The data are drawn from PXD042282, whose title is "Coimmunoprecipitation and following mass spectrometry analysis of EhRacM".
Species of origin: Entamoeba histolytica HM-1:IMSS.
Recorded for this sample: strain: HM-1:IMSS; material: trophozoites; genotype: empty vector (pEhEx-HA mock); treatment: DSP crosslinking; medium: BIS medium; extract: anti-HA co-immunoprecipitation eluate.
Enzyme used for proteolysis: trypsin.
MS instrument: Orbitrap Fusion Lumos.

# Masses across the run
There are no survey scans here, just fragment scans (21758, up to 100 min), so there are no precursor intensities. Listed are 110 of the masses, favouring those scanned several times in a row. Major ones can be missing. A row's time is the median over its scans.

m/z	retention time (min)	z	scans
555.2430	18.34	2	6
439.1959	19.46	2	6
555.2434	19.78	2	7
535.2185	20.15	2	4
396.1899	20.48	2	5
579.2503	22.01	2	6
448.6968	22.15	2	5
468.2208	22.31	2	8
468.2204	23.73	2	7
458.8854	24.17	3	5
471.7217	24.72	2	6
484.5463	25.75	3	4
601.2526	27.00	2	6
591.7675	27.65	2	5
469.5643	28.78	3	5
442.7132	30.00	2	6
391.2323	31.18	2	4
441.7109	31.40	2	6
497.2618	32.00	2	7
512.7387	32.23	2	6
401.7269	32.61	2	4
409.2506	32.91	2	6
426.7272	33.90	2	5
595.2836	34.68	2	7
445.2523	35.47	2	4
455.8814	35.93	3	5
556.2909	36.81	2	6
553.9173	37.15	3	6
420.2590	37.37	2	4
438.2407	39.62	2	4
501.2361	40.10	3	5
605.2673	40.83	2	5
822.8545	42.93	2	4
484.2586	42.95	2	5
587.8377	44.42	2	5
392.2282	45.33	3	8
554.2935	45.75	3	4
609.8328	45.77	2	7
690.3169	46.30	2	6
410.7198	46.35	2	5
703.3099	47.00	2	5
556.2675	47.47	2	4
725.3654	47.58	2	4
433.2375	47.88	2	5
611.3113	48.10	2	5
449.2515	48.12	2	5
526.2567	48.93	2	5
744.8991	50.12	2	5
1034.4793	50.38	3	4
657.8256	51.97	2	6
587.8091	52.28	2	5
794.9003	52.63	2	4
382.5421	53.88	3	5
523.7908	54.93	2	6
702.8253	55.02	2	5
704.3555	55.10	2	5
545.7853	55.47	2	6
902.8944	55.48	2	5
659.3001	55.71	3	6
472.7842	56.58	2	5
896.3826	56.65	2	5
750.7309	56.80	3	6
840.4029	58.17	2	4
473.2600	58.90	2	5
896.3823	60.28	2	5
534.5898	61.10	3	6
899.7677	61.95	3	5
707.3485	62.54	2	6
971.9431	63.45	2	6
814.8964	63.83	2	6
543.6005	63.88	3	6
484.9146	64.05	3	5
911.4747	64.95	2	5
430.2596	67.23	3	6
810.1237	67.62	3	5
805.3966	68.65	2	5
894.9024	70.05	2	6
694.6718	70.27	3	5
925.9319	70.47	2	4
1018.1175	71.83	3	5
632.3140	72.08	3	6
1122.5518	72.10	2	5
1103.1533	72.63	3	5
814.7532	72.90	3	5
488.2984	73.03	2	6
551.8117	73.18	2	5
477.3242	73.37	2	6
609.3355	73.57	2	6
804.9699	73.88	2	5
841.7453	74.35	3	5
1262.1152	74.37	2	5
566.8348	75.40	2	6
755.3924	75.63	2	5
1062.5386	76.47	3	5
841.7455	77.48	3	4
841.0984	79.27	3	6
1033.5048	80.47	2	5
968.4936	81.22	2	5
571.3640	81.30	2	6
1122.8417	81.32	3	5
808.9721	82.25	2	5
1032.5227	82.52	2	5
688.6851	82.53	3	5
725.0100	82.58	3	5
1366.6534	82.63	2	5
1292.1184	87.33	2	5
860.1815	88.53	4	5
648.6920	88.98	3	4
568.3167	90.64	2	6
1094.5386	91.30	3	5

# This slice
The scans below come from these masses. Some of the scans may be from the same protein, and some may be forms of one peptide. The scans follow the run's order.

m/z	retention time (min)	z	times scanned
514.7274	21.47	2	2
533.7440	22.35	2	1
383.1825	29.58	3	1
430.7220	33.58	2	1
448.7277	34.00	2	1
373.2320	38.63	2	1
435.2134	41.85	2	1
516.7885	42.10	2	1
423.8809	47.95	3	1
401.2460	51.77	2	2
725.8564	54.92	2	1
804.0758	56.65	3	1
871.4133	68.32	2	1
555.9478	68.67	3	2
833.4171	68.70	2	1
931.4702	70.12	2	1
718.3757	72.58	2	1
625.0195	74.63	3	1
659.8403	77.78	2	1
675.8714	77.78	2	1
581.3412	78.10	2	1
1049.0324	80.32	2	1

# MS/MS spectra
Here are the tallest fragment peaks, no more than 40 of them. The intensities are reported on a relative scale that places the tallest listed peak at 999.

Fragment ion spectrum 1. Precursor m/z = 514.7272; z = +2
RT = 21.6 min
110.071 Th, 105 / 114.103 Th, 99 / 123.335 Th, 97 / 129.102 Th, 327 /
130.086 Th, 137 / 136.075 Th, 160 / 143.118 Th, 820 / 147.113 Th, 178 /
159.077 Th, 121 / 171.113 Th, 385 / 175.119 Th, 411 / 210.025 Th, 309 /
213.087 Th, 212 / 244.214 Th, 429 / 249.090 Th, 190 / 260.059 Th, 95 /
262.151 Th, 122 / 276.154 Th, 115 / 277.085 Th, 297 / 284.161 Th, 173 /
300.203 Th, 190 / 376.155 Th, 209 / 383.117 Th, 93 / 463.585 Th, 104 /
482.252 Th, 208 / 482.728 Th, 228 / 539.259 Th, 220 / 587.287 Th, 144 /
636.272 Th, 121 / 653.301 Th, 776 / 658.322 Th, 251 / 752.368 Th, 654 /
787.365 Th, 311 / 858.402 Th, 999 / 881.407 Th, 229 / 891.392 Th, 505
Annotated peaks: {"y1 +R": 175.119, "y2 +S": 262.151, "y4 +NY": 539.259, "y5 +N": 653.301, "y6 +V": 752.368, "y7 +E": 881.407, "b2 +M(+15.99)E": 277.085, "b3 +V": 376.155, "y5-17": 636.272, "b2-64": 213.087, "a2": 249.090, "precursor-64^2+": 482.728, "Y immonium": 136.075}
Peptide matches:
  M(+15.99)EVNNYSR [99%]
From: Protein kinase domain containing protein (EHI_118810, C4LYM9)

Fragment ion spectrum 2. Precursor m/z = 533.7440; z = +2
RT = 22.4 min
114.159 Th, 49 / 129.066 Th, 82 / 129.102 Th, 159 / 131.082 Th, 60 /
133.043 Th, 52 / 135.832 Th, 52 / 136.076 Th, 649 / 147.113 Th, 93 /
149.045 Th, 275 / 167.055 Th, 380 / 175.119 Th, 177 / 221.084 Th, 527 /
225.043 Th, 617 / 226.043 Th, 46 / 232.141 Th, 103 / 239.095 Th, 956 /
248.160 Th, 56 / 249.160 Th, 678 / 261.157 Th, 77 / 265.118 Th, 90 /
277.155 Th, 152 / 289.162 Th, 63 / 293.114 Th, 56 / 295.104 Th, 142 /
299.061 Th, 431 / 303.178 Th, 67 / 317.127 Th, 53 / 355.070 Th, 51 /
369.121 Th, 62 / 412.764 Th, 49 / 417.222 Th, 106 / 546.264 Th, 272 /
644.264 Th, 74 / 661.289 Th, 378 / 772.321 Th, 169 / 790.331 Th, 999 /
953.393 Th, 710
Annotated peaks: {"y1 +R": 175.119, "y2 +N": 289.162, "y3 +Q": 417.222, "y4 +E": 546.264, "y5 +D": 661.289, "y6 +E": 790.331, "y7 +Y": 953.393, "b2 +IY": 277.155, "y4-17^2+": 265.118, "y5-17": 644.264, "y6-18": 772.321, "a2": 249.160, "int(YE)": 293.114, "Y immonium": 136.076}
Peptide matches:
  IYEDEQNR [99%]
From: Transcription initiation factorTFIID subunitTaf73, putative (EHI_191920, C4M743)

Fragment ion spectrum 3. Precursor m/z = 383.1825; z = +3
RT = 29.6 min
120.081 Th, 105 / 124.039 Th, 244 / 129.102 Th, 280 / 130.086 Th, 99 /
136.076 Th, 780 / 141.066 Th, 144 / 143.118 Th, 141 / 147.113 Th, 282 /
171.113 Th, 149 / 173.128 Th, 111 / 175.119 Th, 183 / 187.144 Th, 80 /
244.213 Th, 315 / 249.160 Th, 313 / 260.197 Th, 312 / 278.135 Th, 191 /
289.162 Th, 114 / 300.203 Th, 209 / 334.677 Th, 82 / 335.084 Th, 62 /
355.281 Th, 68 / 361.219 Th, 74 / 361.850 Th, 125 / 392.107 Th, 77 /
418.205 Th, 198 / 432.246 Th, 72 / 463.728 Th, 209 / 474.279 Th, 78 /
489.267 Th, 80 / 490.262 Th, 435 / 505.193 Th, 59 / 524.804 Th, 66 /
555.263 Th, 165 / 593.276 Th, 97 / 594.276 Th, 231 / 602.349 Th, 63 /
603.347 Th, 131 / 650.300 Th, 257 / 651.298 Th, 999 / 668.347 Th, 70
Annotated peaks: {"y1 +R": 175.119, "y2 +N": 289.162, "y3 +E": 418.205, "y4 +H": 555.263, "y4^2+": 278.135, "y5 +L": 668.347, "y5^2+": 334.677, "b5": 593.276, "y7-17^2+": 463.728, "b2-64": 141.066, "precursor-64^3+": 361.850, "F immonium": 120.081}
Peptide matches:
  GM(+15.99)QFLHENR [99%]
From: Protein kinase domain containing protein (EHI_118810, C4LYM9)

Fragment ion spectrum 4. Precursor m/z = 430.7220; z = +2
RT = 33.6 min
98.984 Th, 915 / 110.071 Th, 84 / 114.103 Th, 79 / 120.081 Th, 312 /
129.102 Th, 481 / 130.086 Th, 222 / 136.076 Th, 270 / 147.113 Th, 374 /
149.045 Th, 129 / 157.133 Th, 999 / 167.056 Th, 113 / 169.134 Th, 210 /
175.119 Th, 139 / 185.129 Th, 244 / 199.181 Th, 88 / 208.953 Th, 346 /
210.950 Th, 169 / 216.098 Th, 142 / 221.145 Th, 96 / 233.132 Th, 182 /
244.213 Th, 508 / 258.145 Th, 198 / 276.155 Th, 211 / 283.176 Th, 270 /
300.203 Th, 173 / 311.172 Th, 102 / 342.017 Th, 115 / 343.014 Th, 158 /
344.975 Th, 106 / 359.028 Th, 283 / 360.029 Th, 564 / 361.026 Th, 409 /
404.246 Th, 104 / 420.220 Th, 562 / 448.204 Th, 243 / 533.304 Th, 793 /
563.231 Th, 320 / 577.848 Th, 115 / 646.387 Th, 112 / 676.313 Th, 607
Annotated peaks: {"y1 +K": 147.113, "y2 +E": 276.155, "y4 +GD": 448.204, "y5 +D": 563.231, "y6 +L": 676.313, "b2 +AL": 185.129, "y1-18": 129.102, "y1-17": 130.086, "y2-18": 258.145, "a2": 157.133}
Peptide matches:
  ALLDGDEK [99%]
From: Integral membrane protein (EHI_092680, B1N2N7)

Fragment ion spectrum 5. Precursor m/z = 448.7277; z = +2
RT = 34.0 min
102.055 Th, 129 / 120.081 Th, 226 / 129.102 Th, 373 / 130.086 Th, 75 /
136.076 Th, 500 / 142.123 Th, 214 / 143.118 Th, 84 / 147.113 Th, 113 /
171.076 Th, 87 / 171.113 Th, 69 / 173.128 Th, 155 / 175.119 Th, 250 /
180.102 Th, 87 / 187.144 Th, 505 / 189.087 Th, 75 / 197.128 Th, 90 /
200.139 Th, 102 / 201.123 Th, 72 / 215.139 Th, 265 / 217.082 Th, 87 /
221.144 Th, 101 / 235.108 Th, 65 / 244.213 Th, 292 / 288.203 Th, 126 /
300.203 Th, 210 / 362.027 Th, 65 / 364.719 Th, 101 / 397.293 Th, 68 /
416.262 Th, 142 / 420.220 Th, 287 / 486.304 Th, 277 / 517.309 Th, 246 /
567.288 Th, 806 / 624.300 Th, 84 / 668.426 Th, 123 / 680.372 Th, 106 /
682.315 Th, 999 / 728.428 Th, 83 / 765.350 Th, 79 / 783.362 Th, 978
Annotated peaks: {"y1 +R": 175.119, "y4 +GTS": 420.220, "y5 +F": 567.288, "y6 +D": 682.315, "y7 +T": 783.362, "b2 +IT": 215.139, "y7-18": 765.350, "b2-18": 197.128, "a2": 187.144, "int(TS-18)": 171.076, "int(TS)": 189.087, "int(TD)": 217.082, "F immonium": 120.081}
Peptide matches:
  ITDFGTSR [99%]
From: Protein kinase domain containing protein (EHI_118810, C4LYM9)

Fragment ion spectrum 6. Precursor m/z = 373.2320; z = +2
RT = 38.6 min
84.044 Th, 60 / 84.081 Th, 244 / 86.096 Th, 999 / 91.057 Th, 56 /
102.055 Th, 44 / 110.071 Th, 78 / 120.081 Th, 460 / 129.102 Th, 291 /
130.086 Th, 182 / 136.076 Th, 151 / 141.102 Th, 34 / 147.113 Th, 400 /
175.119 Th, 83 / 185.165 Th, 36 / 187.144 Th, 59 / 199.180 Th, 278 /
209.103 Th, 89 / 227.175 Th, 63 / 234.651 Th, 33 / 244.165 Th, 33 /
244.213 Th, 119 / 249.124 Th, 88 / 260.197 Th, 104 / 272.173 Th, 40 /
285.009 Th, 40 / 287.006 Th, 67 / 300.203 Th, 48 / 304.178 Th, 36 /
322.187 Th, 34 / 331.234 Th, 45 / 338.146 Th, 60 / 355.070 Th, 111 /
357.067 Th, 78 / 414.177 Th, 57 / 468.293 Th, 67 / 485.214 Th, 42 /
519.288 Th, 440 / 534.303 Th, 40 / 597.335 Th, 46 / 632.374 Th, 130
Annotated peaks: {"y1 +R": 175.119, "y5": 519.288, "y6 +L": 632.374, "b2 +LL": 227.175, "a2": 199.180, "L/I immonium": 86.096}
Peptide matches:
  LLGSSIR [80%]
From: Glycerophosphocholine acyltransferase 1 (EHI_109690, C4M3J9), if the peptide is right

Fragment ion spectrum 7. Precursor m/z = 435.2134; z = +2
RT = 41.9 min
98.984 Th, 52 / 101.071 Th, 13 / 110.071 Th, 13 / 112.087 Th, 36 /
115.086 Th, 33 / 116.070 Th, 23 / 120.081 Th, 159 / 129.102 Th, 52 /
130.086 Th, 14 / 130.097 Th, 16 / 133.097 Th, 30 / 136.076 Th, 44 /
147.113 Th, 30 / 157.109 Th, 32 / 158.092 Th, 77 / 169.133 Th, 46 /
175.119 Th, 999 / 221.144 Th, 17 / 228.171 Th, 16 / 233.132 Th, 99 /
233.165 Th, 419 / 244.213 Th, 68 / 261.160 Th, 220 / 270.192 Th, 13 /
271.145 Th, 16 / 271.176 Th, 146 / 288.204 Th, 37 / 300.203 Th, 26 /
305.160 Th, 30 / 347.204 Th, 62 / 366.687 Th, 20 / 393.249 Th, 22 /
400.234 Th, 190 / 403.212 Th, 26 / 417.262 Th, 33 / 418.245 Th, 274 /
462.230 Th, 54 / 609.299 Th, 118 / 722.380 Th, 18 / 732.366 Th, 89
Annotated peaks: {"y1 +R": 175.119, "y3 +TA": 347.204, "y4 +D": 462.230, "y5 +F": 609.299, "y6 +L": 722.380, "y1-18": 157.109, "y1-17": 158.092, "a2": 233.132, "precursor-64^2+": 403.212, "int(LF-28)": 233.165, "int(LF)": 261.160, "R-17 immonium": 112.087, "F immonium": 120.081}
Peptide matches:
  M(+15.99)LFDTAR [99%]
From: Protein kinase domain containing protein (EHI_118810, C4LYM9)

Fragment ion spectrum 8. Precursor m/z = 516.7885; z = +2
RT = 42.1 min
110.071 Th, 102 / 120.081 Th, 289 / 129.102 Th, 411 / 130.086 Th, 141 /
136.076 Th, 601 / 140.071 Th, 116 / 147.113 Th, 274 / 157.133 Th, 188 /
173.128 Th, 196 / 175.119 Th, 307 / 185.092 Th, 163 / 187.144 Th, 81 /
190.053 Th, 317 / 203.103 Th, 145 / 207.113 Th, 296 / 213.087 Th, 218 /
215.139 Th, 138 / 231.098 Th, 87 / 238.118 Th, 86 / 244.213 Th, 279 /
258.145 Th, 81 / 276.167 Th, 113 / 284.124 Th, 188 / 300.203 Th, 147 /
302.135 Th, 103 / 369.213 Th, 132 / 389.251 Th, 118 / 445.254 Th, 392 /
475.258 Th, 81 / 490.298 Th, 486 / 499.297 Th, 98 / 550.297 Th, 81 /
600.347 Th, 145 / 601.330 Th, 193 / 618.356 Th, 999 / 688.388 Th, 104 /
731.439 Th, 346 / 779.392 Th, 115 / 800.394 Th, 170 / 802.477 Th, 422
Annotated peaks: {"y1 +R": 175.119, "y2 +T": 276.167, "y3 +I": 389.251, "y4 +T": 490.298, "y5 +Q": 618.356, "y6 +I": 731.439, "y7 +A": 802.477, "b2 +ET": 231.098, "b3 +A": 302.135, "y5-18": 600.347, "y5-17": 601.330, "b2-18": 213.087, "b3-18": 284.124, "a2": 203.103, "int(TI-28)": 187.144, "int(TI)": 215.139}
Peptide matches:
  ETAIQTITR [99%]
From: histidine--tRNA ligase (EHI_180020, C4M653)

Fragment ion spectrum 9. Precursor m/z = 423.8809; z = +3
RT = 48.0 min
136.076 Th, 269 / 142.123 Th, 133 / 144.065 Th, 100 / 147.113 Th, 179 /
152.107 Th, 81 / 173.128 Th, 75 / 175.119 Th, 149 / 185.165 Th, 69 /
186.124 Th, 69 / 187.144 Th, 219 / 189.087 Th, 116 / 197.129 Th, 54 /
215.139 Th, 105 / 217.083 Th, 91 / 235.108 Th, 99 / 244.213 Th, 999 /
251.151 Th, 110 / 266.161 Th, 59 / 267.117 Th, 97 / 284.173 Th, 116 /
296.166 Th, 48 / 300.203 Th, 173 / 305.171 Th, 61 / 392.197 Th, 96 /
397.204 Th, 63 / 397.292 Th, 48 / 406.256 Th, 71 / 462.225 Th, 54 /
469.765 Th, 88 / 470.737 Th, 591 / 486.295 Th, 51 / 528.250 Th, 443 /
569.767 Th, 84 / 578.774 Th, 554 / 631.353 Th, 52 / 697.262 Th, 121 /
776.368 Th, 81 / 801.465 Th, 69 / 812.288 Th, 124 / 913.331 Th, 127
Annotated peaks: {"y1 +K": 147.113, "y3 +MN": 392.197, "y7^2+": 397.204, "y8^2+ +F": 470.737, "y9^2+ +D": 528.250, "y10^2+ +T": 578.774, "b2 +IT": 215.139, "y7-17": 776.368, "y8-17^2+": 462.225, "y10-18^2+": 569.767, "b2-18": 197.129, "a2": 187.144, "int(TS)": 189.087, "int(TD)": 217.083}
Peptide matches:
  ITDFGTSRMNK [99%]
From: a variant or close relative of Protein kinase domain containing protein (EHI_118810, C4LYM9)

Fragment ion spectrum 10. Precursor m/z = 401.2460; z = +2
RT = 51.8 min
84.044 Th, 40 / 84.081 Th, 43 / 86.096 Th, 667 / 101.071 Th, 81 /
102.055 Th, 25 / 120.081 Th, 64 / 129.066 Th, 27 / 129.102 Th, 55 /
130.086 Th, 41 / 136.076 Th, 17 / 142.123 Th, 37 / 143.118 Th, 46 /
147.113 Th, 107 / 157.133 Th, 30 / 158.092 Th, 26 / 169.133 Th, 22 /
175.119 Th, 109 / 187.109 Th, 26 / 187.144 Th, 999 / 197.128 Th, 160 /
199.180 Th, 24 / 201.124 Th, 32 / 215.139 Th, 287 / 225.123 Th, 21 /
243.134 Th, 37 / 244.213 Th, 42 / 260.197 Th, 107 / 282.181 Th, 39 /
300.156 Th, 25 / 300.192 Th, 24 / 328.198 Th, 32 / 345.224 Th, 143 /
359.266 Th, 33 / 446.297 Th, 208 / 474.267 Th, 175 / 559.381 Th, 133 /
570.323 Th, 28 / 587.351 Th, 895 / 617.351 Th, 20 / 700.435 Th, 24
Annotated peaks: {"y1 +R": 175.119, "y3 +GL": 345.224, "y4 +E": 474.267, "y5 +L": 587.351, "y6 +I": 700.435, "b2 +TI": 215.139, "y1-17": 158.092, "y3-17": 328.198, "y5-17": 570.323, "b2-18": 197.128, "a2": 187.144, "int(LE-18)": 225.123, "int(LE)": 243.134, "int(LEG)": 300.156, "E-18 immonium": 84.044, "L/I immonium": 86.096, "E immonium": 102.055}
Peptide matches:
  TILEGLR [99%]
From: Integral membrane protein (EHI_092680, B1N2N7)

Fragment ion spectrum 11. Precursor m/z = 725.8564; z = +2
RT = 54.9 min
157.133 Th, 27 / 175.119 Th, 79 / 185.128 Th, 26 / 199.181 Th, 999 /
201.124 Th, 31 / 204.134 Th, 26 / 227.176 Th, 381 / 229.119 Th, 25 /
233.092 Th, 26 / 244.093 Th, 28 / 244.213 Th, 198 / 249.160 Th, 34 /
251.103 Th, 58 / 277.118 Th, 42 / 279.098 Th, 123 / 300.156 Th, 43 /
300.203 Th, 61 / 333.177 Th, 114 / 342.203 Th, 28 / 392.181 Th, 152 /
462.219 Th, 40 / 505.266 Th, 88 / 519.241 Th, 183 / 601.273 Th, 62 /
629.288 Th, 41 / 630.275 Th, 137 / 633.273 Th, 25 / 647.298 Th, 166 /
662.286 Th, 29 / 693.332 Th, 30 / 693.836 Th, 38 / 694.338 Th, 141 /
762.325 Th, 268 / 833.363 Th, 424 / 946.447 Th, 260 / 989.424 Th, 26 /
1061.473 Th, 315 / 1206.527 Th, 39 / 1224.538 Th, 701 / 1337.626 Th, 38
Annotated peaks: {"y3 +GEK": 333.177, "y4 +E": 462.219, "y5 +G": 519.241, "y6 +Q": 647.298, "y7 +D": 762.325, "y8 +A": 833.363, "y9 +L": 946.447, "y10 +D": 1061.473, "y11 +Y": 1224.538, "y12 +I": 1337.626, "b2 +LI": 227.176, "b4 +YD": 505.266, "y6-18": 629.288, "y6-17": 630.275, "y11-18": 1206.527, "a2": 199.181, "int(LA-28)": 157.133, "int(LA)": 185.128, "int(DL-28)": 201.124, "int(DL)": 229.119, "int(DQ)": 244.093, "int(YD-28)": 251.103, "int(YD)": 279.098, "int(DLA)": 300.156, "int(IYD)": 392.181}
Peptide matches:
  LIYDLADQGEGEK [99%]
From: histidine--tRNA ligase (EHI_180020, C4M653)

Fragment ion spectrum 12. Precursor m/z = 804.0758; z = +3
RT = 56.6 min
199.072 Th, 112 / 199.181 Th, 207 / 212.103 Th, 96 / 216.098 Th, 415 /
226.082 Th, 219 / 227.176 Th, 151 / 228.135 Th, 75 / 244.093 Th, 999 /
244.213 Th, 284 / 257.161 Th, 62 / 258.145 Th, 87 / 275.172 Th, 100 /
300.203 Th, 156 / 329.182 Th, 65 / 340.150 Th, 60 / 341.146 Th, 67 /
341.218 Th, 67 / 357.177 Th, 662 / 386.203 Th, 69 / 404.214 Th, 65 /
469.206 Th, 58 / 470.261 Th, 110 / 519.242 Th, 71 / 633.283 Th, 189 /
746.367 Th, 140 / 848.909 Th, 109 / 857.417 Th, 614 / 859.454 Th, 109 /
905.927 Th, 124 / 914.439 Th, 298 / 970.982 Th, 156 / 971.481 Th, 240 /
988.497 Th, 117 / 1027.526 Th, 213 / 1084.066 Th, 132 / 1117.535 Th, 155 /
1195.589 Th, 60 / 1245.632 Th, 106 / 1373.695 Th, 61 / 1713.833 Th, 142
Annotated peaks: {"y2 +QK": 275.172, "y3 +E": 404.214, "y4 +D": 519.242, "y5 +N": 633.283, "y6 +L": 746.367, "y7 +L": 859.454, "y8 +E": 988.497, "y9 +E": 1117.535, "y10 +K": 1245.632, "y11 +Q": 1373.695, "y14 +PNE": 1713.833, "y14^2+": 857.417, "y15^2+ +N": 914.439, "y16^2+ +I": 970.982, "y17^2+ +I": 1027.526, "y18^2+ +I": 1084.066, "b2 +NE": 244.093, "b3 +I": 357.177, "b4 +I": 470.261, "y2-18": 257.161, "y2-17": 258.145, "y3-18": 386.203, "y14-17^2+": 848.909, "y15-17^2+": 905.927, "b2-18": 226.082, "b3-17": 340.150, "a2": 216.098, "a3": 329.182, "int(II-28)": 199.181, "int(NP)": 212.103, "int(II)": 227.176, "int(IN)": 228.135, "int(PNE)": 341.146, "int(IIN)": 341.218, "int(PNEQ)": 469.206, "y16^2+ 13C": 971.481}
Peptide matches:
  NEIIINPNEQKEELLNDEQK [99%]
From: Glycerophosphocholine acyltransferase 1 (EHI_109690, C4M3J9)

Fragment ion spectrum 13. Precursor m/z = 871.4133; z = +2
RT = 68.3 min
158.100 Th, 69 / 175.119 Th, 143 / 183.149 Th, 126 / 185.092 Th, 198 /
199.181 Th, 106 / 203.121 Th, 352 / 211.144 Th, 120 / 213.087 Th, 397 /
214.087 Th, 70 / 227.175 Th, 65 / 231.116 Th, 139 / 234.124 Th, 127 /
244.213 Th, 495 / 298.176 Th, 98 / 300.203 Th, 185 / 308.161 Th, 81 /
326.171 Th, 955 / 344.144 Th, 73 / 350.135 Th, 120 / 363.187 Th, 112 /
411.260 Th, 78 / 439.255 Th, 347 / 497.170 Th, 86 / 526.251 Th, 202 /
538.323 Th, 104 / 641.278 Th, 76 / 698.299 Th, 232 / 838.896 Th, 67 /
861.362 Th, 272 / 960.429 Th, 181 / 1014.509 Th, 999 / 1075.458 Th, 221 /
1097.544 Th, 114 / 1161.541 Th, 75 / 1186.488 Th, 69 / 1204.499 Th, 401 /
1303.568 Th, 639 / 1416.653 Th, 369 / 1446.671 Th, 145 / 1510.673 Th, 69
Annotated peaks: {"y3 +SEK": 363.187, "y4 +Y": 526.251, "y5 +D": 641.278, "y6 +G": 698.299, "y7 +Y": 861.362, "y8 +V": 960.429, "y9 +D": 1075.458, "y10 +E": 1204.499, "y11 +V": 1303.568, "y12 +I": 1416.653, "b2 +DP": 213.087, "b3 +I": 326.171, "b4 +I": 439.255, "b5 +V": 538.323, "y10-18": 1186.488, "b3-18": 308.161, "a2": 185.092, "a3": 298.176, "a4": 411.260, "int(PI-28)": 183.149, "int(II-28)": 199.181, "int(PI)": 211.144, "int(II)": 227.175, "int(VED)": 344.144}
Peptide matches:
  DPIIVEDVYGDYSEK [99%]
From: Integral membrane protein (EHI_092680, B1N2N7)

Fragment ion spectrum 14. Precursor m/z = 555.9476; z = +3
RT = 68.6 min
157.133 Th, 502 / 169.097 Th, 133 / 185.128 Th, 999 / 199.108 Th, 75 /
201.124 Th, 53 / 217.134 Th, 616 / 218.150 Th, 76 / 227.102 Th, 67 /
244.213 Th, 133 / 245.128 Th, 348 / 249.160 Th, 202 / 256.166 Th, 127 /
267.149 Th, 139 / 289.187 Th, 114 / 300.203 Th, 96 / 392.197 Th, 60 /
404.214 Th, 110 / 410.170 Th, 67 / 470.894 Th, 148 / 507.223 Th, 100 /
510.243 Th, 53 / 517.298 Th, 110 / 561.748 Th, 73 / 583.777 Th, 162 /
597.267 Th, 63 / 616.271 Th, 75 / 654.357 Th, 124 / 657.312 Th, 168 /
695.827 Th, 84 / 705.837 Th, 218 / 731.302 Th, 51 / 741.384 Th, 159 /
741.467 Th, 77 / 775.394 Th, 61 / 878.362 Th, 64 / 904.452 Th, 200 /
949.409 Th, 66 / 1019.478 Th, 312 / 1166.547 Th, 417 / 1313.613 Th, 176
Annotated peaks: {"y2 +AK": 218.150, "y3 +A": 289.187, "y4 +D": 404.214, "y5 +L": 517.298, "y6 +H": 654.357, "y7 +S": 741.384, "y8 +Y": 904.452, "y9 +D": 1019.478, "y9^2+": 510.243, "y10 +F": 1166.547, "y10^2+": 583.777, "y11 +F": 1313.613, "y11^2+": 657.312, "y12^2+ +P": 705.837, "y12^3+": 470.894, "b2 +IA": 185.128, "b3 +A": 256.166, "y2-17": 201.124, "a2": 157.133, "int(AP)": 169.097, "int(PF-28)": 217.134, "int(PF)": 245.128, "int(PFF)": 392.197, "int(FFD)": 410.170, "int(PFFD)": 507.223}
Peptide matches:
  IAAPFFDYSHLDAAK [99%]
From: Integral membrane protein (EHI_092680, B1N2N7)

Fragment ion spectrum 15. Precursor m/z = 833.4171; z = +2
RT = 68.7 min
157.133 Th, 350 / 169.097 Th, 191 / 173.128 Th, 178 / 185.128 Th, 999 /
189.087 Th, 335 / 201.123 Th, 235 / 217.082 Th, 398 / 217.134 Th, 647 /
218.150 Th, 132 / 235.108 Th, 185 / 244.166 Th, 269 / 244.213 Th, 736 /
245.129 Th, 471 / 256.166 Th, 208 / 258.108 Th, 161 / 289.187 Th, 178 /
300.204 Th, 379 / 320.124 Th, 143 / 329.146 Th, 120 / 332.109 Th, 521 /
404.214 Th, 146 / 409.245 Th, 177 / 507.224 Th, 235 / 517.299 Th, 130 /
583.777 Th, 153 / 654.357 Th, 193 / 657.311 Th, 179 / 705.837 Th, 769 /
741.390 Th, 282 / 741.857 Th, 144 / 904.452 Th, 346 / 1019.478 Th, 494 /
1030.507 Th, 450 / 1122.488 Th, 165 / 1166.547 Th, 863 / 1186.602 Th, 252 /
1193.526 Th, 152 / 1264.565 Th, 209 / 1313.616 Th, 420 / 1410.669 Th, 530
The same neutral mass as scan 14, at another charge and at about the same time. Shared peaks include that scan's y7, y8, y9, y10, y10^2+, y11, y11^2+ and y12^2+.
Annotated peaks: {"y2 +AK": 218.150, "y3 +A": 289.187, "y4 +D": 404.214, "y5 +L": 517.299, "y6 +H": 654.357, "y7 +S": 741.390, "y8 +Y": 904.452, "y9 +D": 1019.478, "y10 +F": 1166.547, "y10^2+": 583.777, "y11 +F": 1313.616, "y11^2+": 657.311, "y12 +P": 1410.669, "y12^2+": 705.837, "b2 +IA": 185.128, "b3 +A": 256.166, "y2-17": 201.123, "a2": 157.133, "int(AP)": 169.097, "int(PF-28)": 217.134, "int(PF)": 245.129, "int(DAA)": 258.108, "int(PFFD)": 507.224}
Peptide matches:
  IAAPFFDYSHLDAAK [99%]
From: Integral membrane protein (EHI_092680, B1N2N7)

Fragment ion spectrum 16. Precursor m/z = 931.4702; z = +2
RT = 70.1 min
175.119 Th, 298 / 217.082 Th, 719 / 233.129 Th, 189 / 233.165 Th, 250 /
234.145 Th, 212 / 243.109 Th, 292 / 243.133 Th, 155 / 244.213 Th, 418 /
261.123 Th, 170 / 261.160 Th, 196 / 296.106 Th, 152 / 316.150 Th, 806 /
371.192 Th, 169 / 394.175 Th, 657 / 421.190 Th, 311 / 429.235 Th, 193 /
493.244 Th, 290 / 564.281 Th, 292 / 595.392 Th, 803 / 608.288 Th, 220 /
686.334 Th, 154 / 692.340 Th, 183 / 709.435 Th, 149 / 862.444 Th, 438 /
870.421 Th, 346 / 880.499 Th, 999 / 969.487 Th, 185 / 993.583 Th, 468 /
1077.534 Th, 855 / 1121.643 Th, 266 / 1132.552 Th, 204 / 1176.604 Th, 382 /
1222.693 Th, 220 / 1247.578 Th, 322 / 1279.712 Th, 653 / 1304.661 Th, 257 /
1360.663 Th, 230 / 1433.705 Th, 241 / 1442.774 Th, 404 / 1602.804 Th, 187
Annotated peaks: {"y2 +SK": 234.145, "y3 +C(+57.02)": 394.175, "y4 +V": 493.244, "y5 +A": 564.281, "y6 +Q": 692.340, "y8 +GL": 862.444, "y10 +SQ": 1077.534, "y11 +V": 1176.604, "y12 +Q": 1304.661, "y13 +E": 1433.705, "b2 +SE": 217.082, "b3 +V": 316.150, "b4 +L": 429.235, "b6 +EQ": 686.334, "int(LE)": 243.133, "int(LEQ)": 371.192}
Peptide matches:
  SEVLEQVSQGLQAVC(+57.02)SK [99%]
From: Memo family protein (EHI_024510, C4M0J3)

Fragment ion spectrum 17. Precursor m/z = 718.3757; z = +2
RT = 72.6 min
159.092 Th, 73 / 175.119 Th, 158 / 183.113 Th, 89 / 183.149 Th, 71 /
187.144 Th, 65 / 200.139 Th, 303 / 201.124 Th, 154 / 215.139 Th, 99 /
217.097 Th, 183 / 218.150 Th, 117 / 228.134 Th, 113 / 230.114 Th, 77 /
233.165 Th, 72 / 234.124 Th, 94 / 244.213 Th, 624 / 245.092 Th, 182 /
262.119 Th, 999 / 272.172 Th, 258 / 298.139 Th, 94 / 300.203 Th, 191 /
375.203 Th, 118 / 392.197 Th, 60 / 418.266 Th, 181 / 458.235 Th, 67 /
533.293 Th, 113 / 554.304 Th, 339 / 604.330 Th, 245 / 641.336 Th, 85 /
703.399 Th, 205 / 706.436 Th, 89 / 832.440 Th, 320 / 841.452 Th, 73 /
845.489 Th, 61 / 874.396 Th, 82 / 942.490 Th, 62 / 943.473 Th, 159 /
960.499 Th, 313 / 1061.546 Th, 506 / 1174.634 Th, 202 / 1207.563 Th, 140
Annotated peaks: {"y2 +AK": 218.150, "y4 +SL": 418.266, "y5 +D": 533.293, "y6 +A": 604.330, "y7 +V": 703.399, "y8 +E": 832.440, "y9 +Q": 960.499, "y10 +T": 1061.546, "y11 +L": 1174.634, "b2 +FN": 262.119, "b3 +L": 375.203, "y2-18": 200.139, "y2-17": 201.124, "y9-18": 942.490, "y9-17": 943.473, "b2-17": 245.092, "b4-18": 458.235, "a2": 234.124, "int(LT-28)": 187.144, "int(LT)": 215.139, "int(NL)": 228.134, "int(TQ)": 230.114}
Peptide matches:
  FNLTQEVADSLAK [99%]
From: Protein kinase domain containing protein (EHI_118810, C4LYM9)

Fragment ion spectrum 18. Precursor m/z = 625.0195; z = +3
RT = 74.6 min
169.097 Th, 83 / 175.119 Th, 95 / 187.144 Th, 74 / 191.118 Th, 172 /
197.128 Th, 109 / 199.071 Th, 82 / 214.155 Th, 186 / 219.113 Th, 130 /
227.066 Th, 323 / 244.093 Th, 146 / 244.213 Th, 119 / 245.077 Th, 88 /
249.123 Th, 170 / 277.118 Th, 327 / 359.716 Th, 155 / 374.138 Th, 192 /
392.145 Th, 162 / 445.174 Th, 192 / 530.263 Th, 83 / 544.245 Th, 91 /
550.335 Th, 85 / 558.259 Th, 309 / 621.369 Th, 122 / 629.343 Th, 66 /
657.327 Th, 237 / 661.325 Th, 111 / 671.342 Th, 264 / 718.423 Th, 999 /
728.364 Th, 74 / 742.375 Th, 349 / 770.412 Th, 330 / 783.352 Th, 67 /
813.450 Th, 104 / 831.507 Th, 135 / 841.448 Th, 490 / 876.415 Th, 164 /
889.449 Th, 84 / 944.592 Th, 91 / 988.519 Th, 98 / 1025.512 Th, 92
Annotated peaks: {"y1 +R": 175.119, "y4 +LVY": 550.335, "y5 +A": 621.369, "y6 +P": 718.423, "y6^2+": 359.716, "y7 +I": 831.507, "y8 +L": 944.592, "b7-18": 783.352, "b9-17": 1025.512, "b15-17^2+": 841.448, "a2": 214.155}
Peptide matches:
  QLTIDDDKLIPALVYR [90%]
From: histidine--tRNA ligase (EHI_180020, C4M653)

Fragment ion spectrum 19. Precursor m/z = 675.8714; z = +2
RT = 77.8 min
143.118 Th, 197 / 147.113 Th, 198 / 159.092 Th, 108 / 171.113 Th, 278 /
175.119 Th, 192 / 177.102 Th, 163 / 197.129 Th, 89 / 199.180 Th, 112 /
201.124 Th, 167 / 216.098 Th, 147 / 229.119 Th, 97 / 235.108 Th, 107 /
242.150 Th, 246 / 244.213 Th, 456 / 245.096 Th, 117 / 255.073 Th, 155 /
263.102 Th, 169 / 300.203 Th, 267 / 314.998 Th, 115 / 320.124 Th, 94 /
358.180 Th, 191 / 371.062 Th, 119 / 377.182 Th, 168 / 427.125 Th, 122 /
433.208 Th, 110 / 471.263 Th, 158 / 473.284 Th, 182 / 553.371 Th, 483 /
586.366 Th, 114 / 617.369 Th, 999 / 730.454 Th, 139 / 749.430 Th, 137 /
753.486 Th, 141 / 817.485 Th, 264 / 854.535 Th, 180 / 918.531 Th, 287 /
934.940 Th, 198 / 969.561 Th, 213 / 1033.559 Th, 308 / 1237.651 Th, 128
Annotated peaks: {"y1 +K": 147.113, "y5": 617.369, "y6 +I": 730.454, "y7 +S": 817.485, "y8 +T": 918.531, "y9 +D": 1033.559, "y11 +GF": 1237.651, "b2 +LG": 171.113, "b4 +FD": 433.208, "y5-64": 553.371, "y7-64": 753.486, "y8-64": 854.535, "y9-64": 969.561, "a2": 143.118, "int(GFD)": 320.124, "int(IPM(+15.99))": 358.180, "int(IPM(+15.99)L)": 471.263}
Peptide matches:
  LGFDTSIPM(+15.99)LLK [99%]
From: Protein kinase domain containing protein (EHI_118810, C4LYM9)

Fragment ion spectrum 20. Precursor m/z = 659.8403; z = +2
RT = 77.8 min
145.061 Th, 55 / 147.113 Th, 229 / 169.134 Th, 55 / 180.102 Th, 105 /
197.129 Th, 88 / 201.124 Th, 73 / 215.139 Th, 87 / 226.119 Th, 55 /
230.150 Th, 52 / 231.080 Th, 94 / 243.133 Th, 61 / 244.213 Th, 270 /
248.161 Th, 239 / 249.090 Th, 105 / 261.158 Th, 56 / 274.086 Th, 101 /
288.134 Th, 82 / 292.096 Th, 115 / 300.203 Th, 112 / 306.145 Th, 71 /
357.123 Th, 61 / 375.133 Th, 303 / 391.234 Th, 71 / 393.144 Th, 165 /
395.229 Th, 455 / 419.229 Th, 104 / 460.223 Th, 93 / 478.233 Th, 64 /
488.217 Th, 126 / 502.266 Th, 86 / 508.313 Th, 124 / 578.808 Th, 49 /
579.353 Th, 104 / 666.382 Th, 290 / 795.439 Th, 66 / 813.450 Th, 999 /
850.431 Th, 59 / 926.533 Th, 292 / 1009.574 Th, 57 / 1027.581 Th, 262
Annotated peaks: {"y1 +K": 147.113, "y2 +T": 248.161, "y3 +F": 395.229, "y4 +I": 508.313, "y5 +A": 579.353, "y6 +S": 666.382, "y7 +F": 813.450, "y8 +I": 926.533, "y9 +T": 1027.581, "b2 +GS": 145.061, "b3 +M(+15.99)": 292.096, "b4 +T": 393.144, "y2-18": 230.150, "y7-18": 795.439, "y9-18": 1009.574, "y10-18^2+": 578.808, "b3-18": 274.086, "b4-18": 375.133, "b5-18": 488.217, "int(TI-18)": 197.129, "int(TI)": 215.139, "int(M(+15.99)T-18)": 231.080, "int(M(+15.99)T)": 249.090, "int(IF)": 261.158, "int(FSA-18)": 288.134, "int(FSA)": 306.145, "int(IFSA)": 419.229}
Peptide matches:
  GSM(+15.99)TIFSAIFTK [99%]
From: Integral membrane protein (EHI_092680, B1N2N7)

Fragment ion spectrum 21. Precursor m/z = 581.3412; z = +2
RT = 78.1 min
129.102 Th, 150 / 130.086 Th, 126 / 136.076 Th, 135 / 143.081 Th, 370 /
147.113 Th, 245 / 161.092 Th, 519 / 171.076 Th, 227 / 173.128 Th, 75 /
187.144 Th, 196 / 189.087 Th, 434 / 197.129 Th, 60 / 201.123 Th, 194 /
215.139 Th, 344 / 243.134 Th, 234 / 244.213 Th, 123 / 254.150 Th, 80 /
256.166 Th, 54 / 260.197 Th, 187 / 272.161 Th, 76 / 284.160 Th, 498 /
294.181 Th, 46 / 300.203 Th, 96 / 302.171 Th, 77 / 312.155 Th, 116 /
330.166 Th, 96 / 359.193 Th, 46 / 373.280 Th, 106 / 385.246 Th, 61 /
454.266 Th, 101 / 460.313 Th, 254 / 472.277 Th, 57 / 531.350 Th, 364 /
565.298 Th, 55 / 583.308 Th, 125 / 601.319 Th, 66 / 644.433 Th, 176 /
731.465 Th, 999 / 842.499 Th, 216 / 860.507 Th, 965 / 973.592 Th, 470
Annotated peaks: {"y1 +K": 147.113, "y2 +L": 260.197, "y3 +L": 373.280, "y4 +S": 460.313, "y5 +A": 531.350, "y6 +I": 644.433, "y7 +S": 731.465, "y8 +E": 860.507, "y9 +L": 973.592, "b2 +ST": 189.087, "b3 +L": 302.171, "y1-18": 129.102, "y1-17": 130.086, "y8-18": 842.499, "b2-18": 171.076, "b3-18": 284.160, "a2": 161.092, "int(SI-28)": 173.128, "int(TL-28)": 187.144, "int(TL-18)": 197.129, "int(SI)": 201.123, "int(TL)": 215.139, "int(LE)": 243.134, "int(SIA-18)": 254.150, "int(SIA)": 272.161, "int(LES-18)": 312.155, "int(LES)": 330.166, "int(SIAS)": 359.193, "int(IASL)": 385.246}
Peptide matches:
  STLESIASLLK [99%]
From: Protein kinase domain containing protein (EHI_118810, C4LYM9)

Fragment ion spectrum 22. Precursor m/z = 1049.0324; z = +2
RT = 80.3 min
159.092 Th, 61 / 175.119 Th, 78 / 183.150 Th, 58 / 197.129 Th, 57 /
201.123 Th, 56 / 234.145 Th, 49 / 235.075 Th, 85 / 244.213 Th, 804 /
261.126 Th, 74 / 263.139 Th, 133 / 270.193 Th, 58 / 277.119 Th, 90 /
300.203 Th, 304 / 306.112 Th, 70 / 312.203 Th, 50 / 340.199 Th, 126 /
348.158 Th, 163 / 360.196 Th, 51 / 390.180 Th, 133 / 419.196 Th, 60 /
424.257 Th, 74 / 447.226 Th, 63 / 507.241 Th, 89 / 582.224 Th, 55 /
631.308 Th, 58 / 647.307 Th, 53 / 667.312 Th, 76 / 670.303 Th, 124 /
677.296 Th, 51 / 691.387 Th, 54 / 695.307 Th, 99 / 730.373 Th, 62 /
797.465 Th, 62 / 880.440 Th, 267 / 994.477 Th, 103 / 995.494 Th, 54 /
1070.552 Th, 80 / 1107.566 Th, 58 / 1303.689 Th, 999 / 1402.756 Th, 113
Annotated peaks: {"y2 +SK": 234.145, "y5 +SAD": 507.241, "y6 +Y": 670.303, "y8 +PI": 880.440, "y9 +N": 994.477, "y10 +L": 1107.566, "y12 +PV": 1303.689, "y13 +V": 1402.756, "b2 +FE": 277.119, "b3 +A": 348.158, "b5 +SM(+15.99)": 582.224, "b6 +L": 695.307, "b6-64": 631.308, "b6-18": 677.296, "b7-64": 730.373, "a6": 667.312, "int(VP)": 197.129, "int(SM(+15.99))": 235.075, "int(M(+15.99)L)": 261.126, "int(ASM(+15.99))": 306.112, "int(M(+15.99)LV)": 360.196, "int(ASM(+15.99)L)": 419.196, "int(PVLN)": 424.257, "int(SM(+15.99)LV)": 447.226, "int(PIYSAD)": 647.307}
Peptide matches:
  FEASM(+15.99)LVPVLNPIYSADSK [99%]
From: Protein kinase domain containing protein (EHI_118810, C4LYM9)

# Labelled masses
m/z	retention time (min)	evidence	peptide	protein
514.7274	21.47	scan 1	M(+15.99)EVNNYSR	Protein kinase domain containing protein (C4LYM9)
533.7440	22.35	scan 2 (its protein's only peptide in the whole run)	IYEDEQNR	Transcription initiation factorTFIID subunitTaf73, putative (C4M743) (rests on one peptide)
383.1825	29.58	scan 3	GM(+15.99)QFLHENR	Protein kinase domain containing protein (C4LYM9)
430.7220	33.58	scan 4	ALLDGDEK	Integral membrane protein (B1N2N7)
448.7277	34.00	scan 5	ITDFGTSR	Protein kinase domain containing protein (C4LYM9)
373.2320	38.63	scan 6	LLGSSIR (uncertain)	Glycerophosphocholine acyltransferase 1 (C4M3J9), if the peptide is right
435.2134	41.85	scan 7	M(+15.99)LFDTAR	Protein kinase domain containing protein (C4LYM9)
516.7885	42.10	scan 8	ETAIQTITR	histidine--tRNA ligase (C4M653)
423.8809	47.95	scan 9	ITDFGTSRMNK	a variant or close relative of Protein kinase domain containing protein (C4LYM9)
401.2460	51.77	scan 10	TILEGLR	Integral membrane protein (B1N2N7)
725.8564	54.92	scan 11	LIYDLADQGEGEK	histidine--tRNA ligase (C4M653)
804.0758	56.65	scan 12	NEIIINPNEQKEELLNDEQK	Glycerophosphocholine acyltransferase 1 (C4M3J9)
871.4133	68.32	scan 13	DPIIVEDVYGDYSEK	Integral membrane protein (B1N2N7)
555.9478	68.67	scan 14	IAAPFFDYSHLDAAK	Integral membrane protein (B1N2N7)
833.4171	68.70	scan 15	IAAPFFDYSHLDAAK	Integral membrane protein (B1N2N7)
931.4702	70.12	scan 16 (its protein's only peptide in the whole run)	SEVLEQVSQGLQAVC(+57.02)SK	Memo family protein (C4M0J3) (rests on one peptide)
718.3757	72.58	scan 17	FNLTQEVADSLAK	Protein kinase domain containing protein (C4LYM9)
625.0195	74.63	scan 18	QLTIDDDKLIPALVYR	histidine--tRNA ligase (C4M653)
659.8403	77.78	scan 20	GSM(+15.99)TIFSAIFTK	Integral membrane protein (B1N2N7)
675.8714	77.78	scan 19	LGFDTSIPM(+15.99)LLK	Protein kinase domain containing protein (C4LYM9)
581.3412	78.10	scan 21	STLESIASLLK	Protein kinase domain containing protein (C4LYM9)
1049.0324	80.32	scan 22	FEASM(+15.99)LVPVLNPIYSADSK	Protein kinase domain containing protein (C4LYM9)

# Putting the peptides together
- Scans 1, 3, 5, 7, 9, 17, 19, 21 and 22: 9 peptides of Protein kinase domain containing protein (EHI_118810, C4LYM9) or of its close relatives.
- Scans 4, 10, 13, 14, 15 and 20: 5 peptides of Integral membrane protein (EHI_092680, B1N2N7). These scans cover residues 128-139, 175-189, 312-318, 370-384 and 391-398 of its 400 residues.
- Scans 8, 11 and 18: 3 peptides of histidine--tRNA ligase (EHI_180020, C4M653). These scans cover residues 54-62, 94-106 and 456-471 of its 506 residues.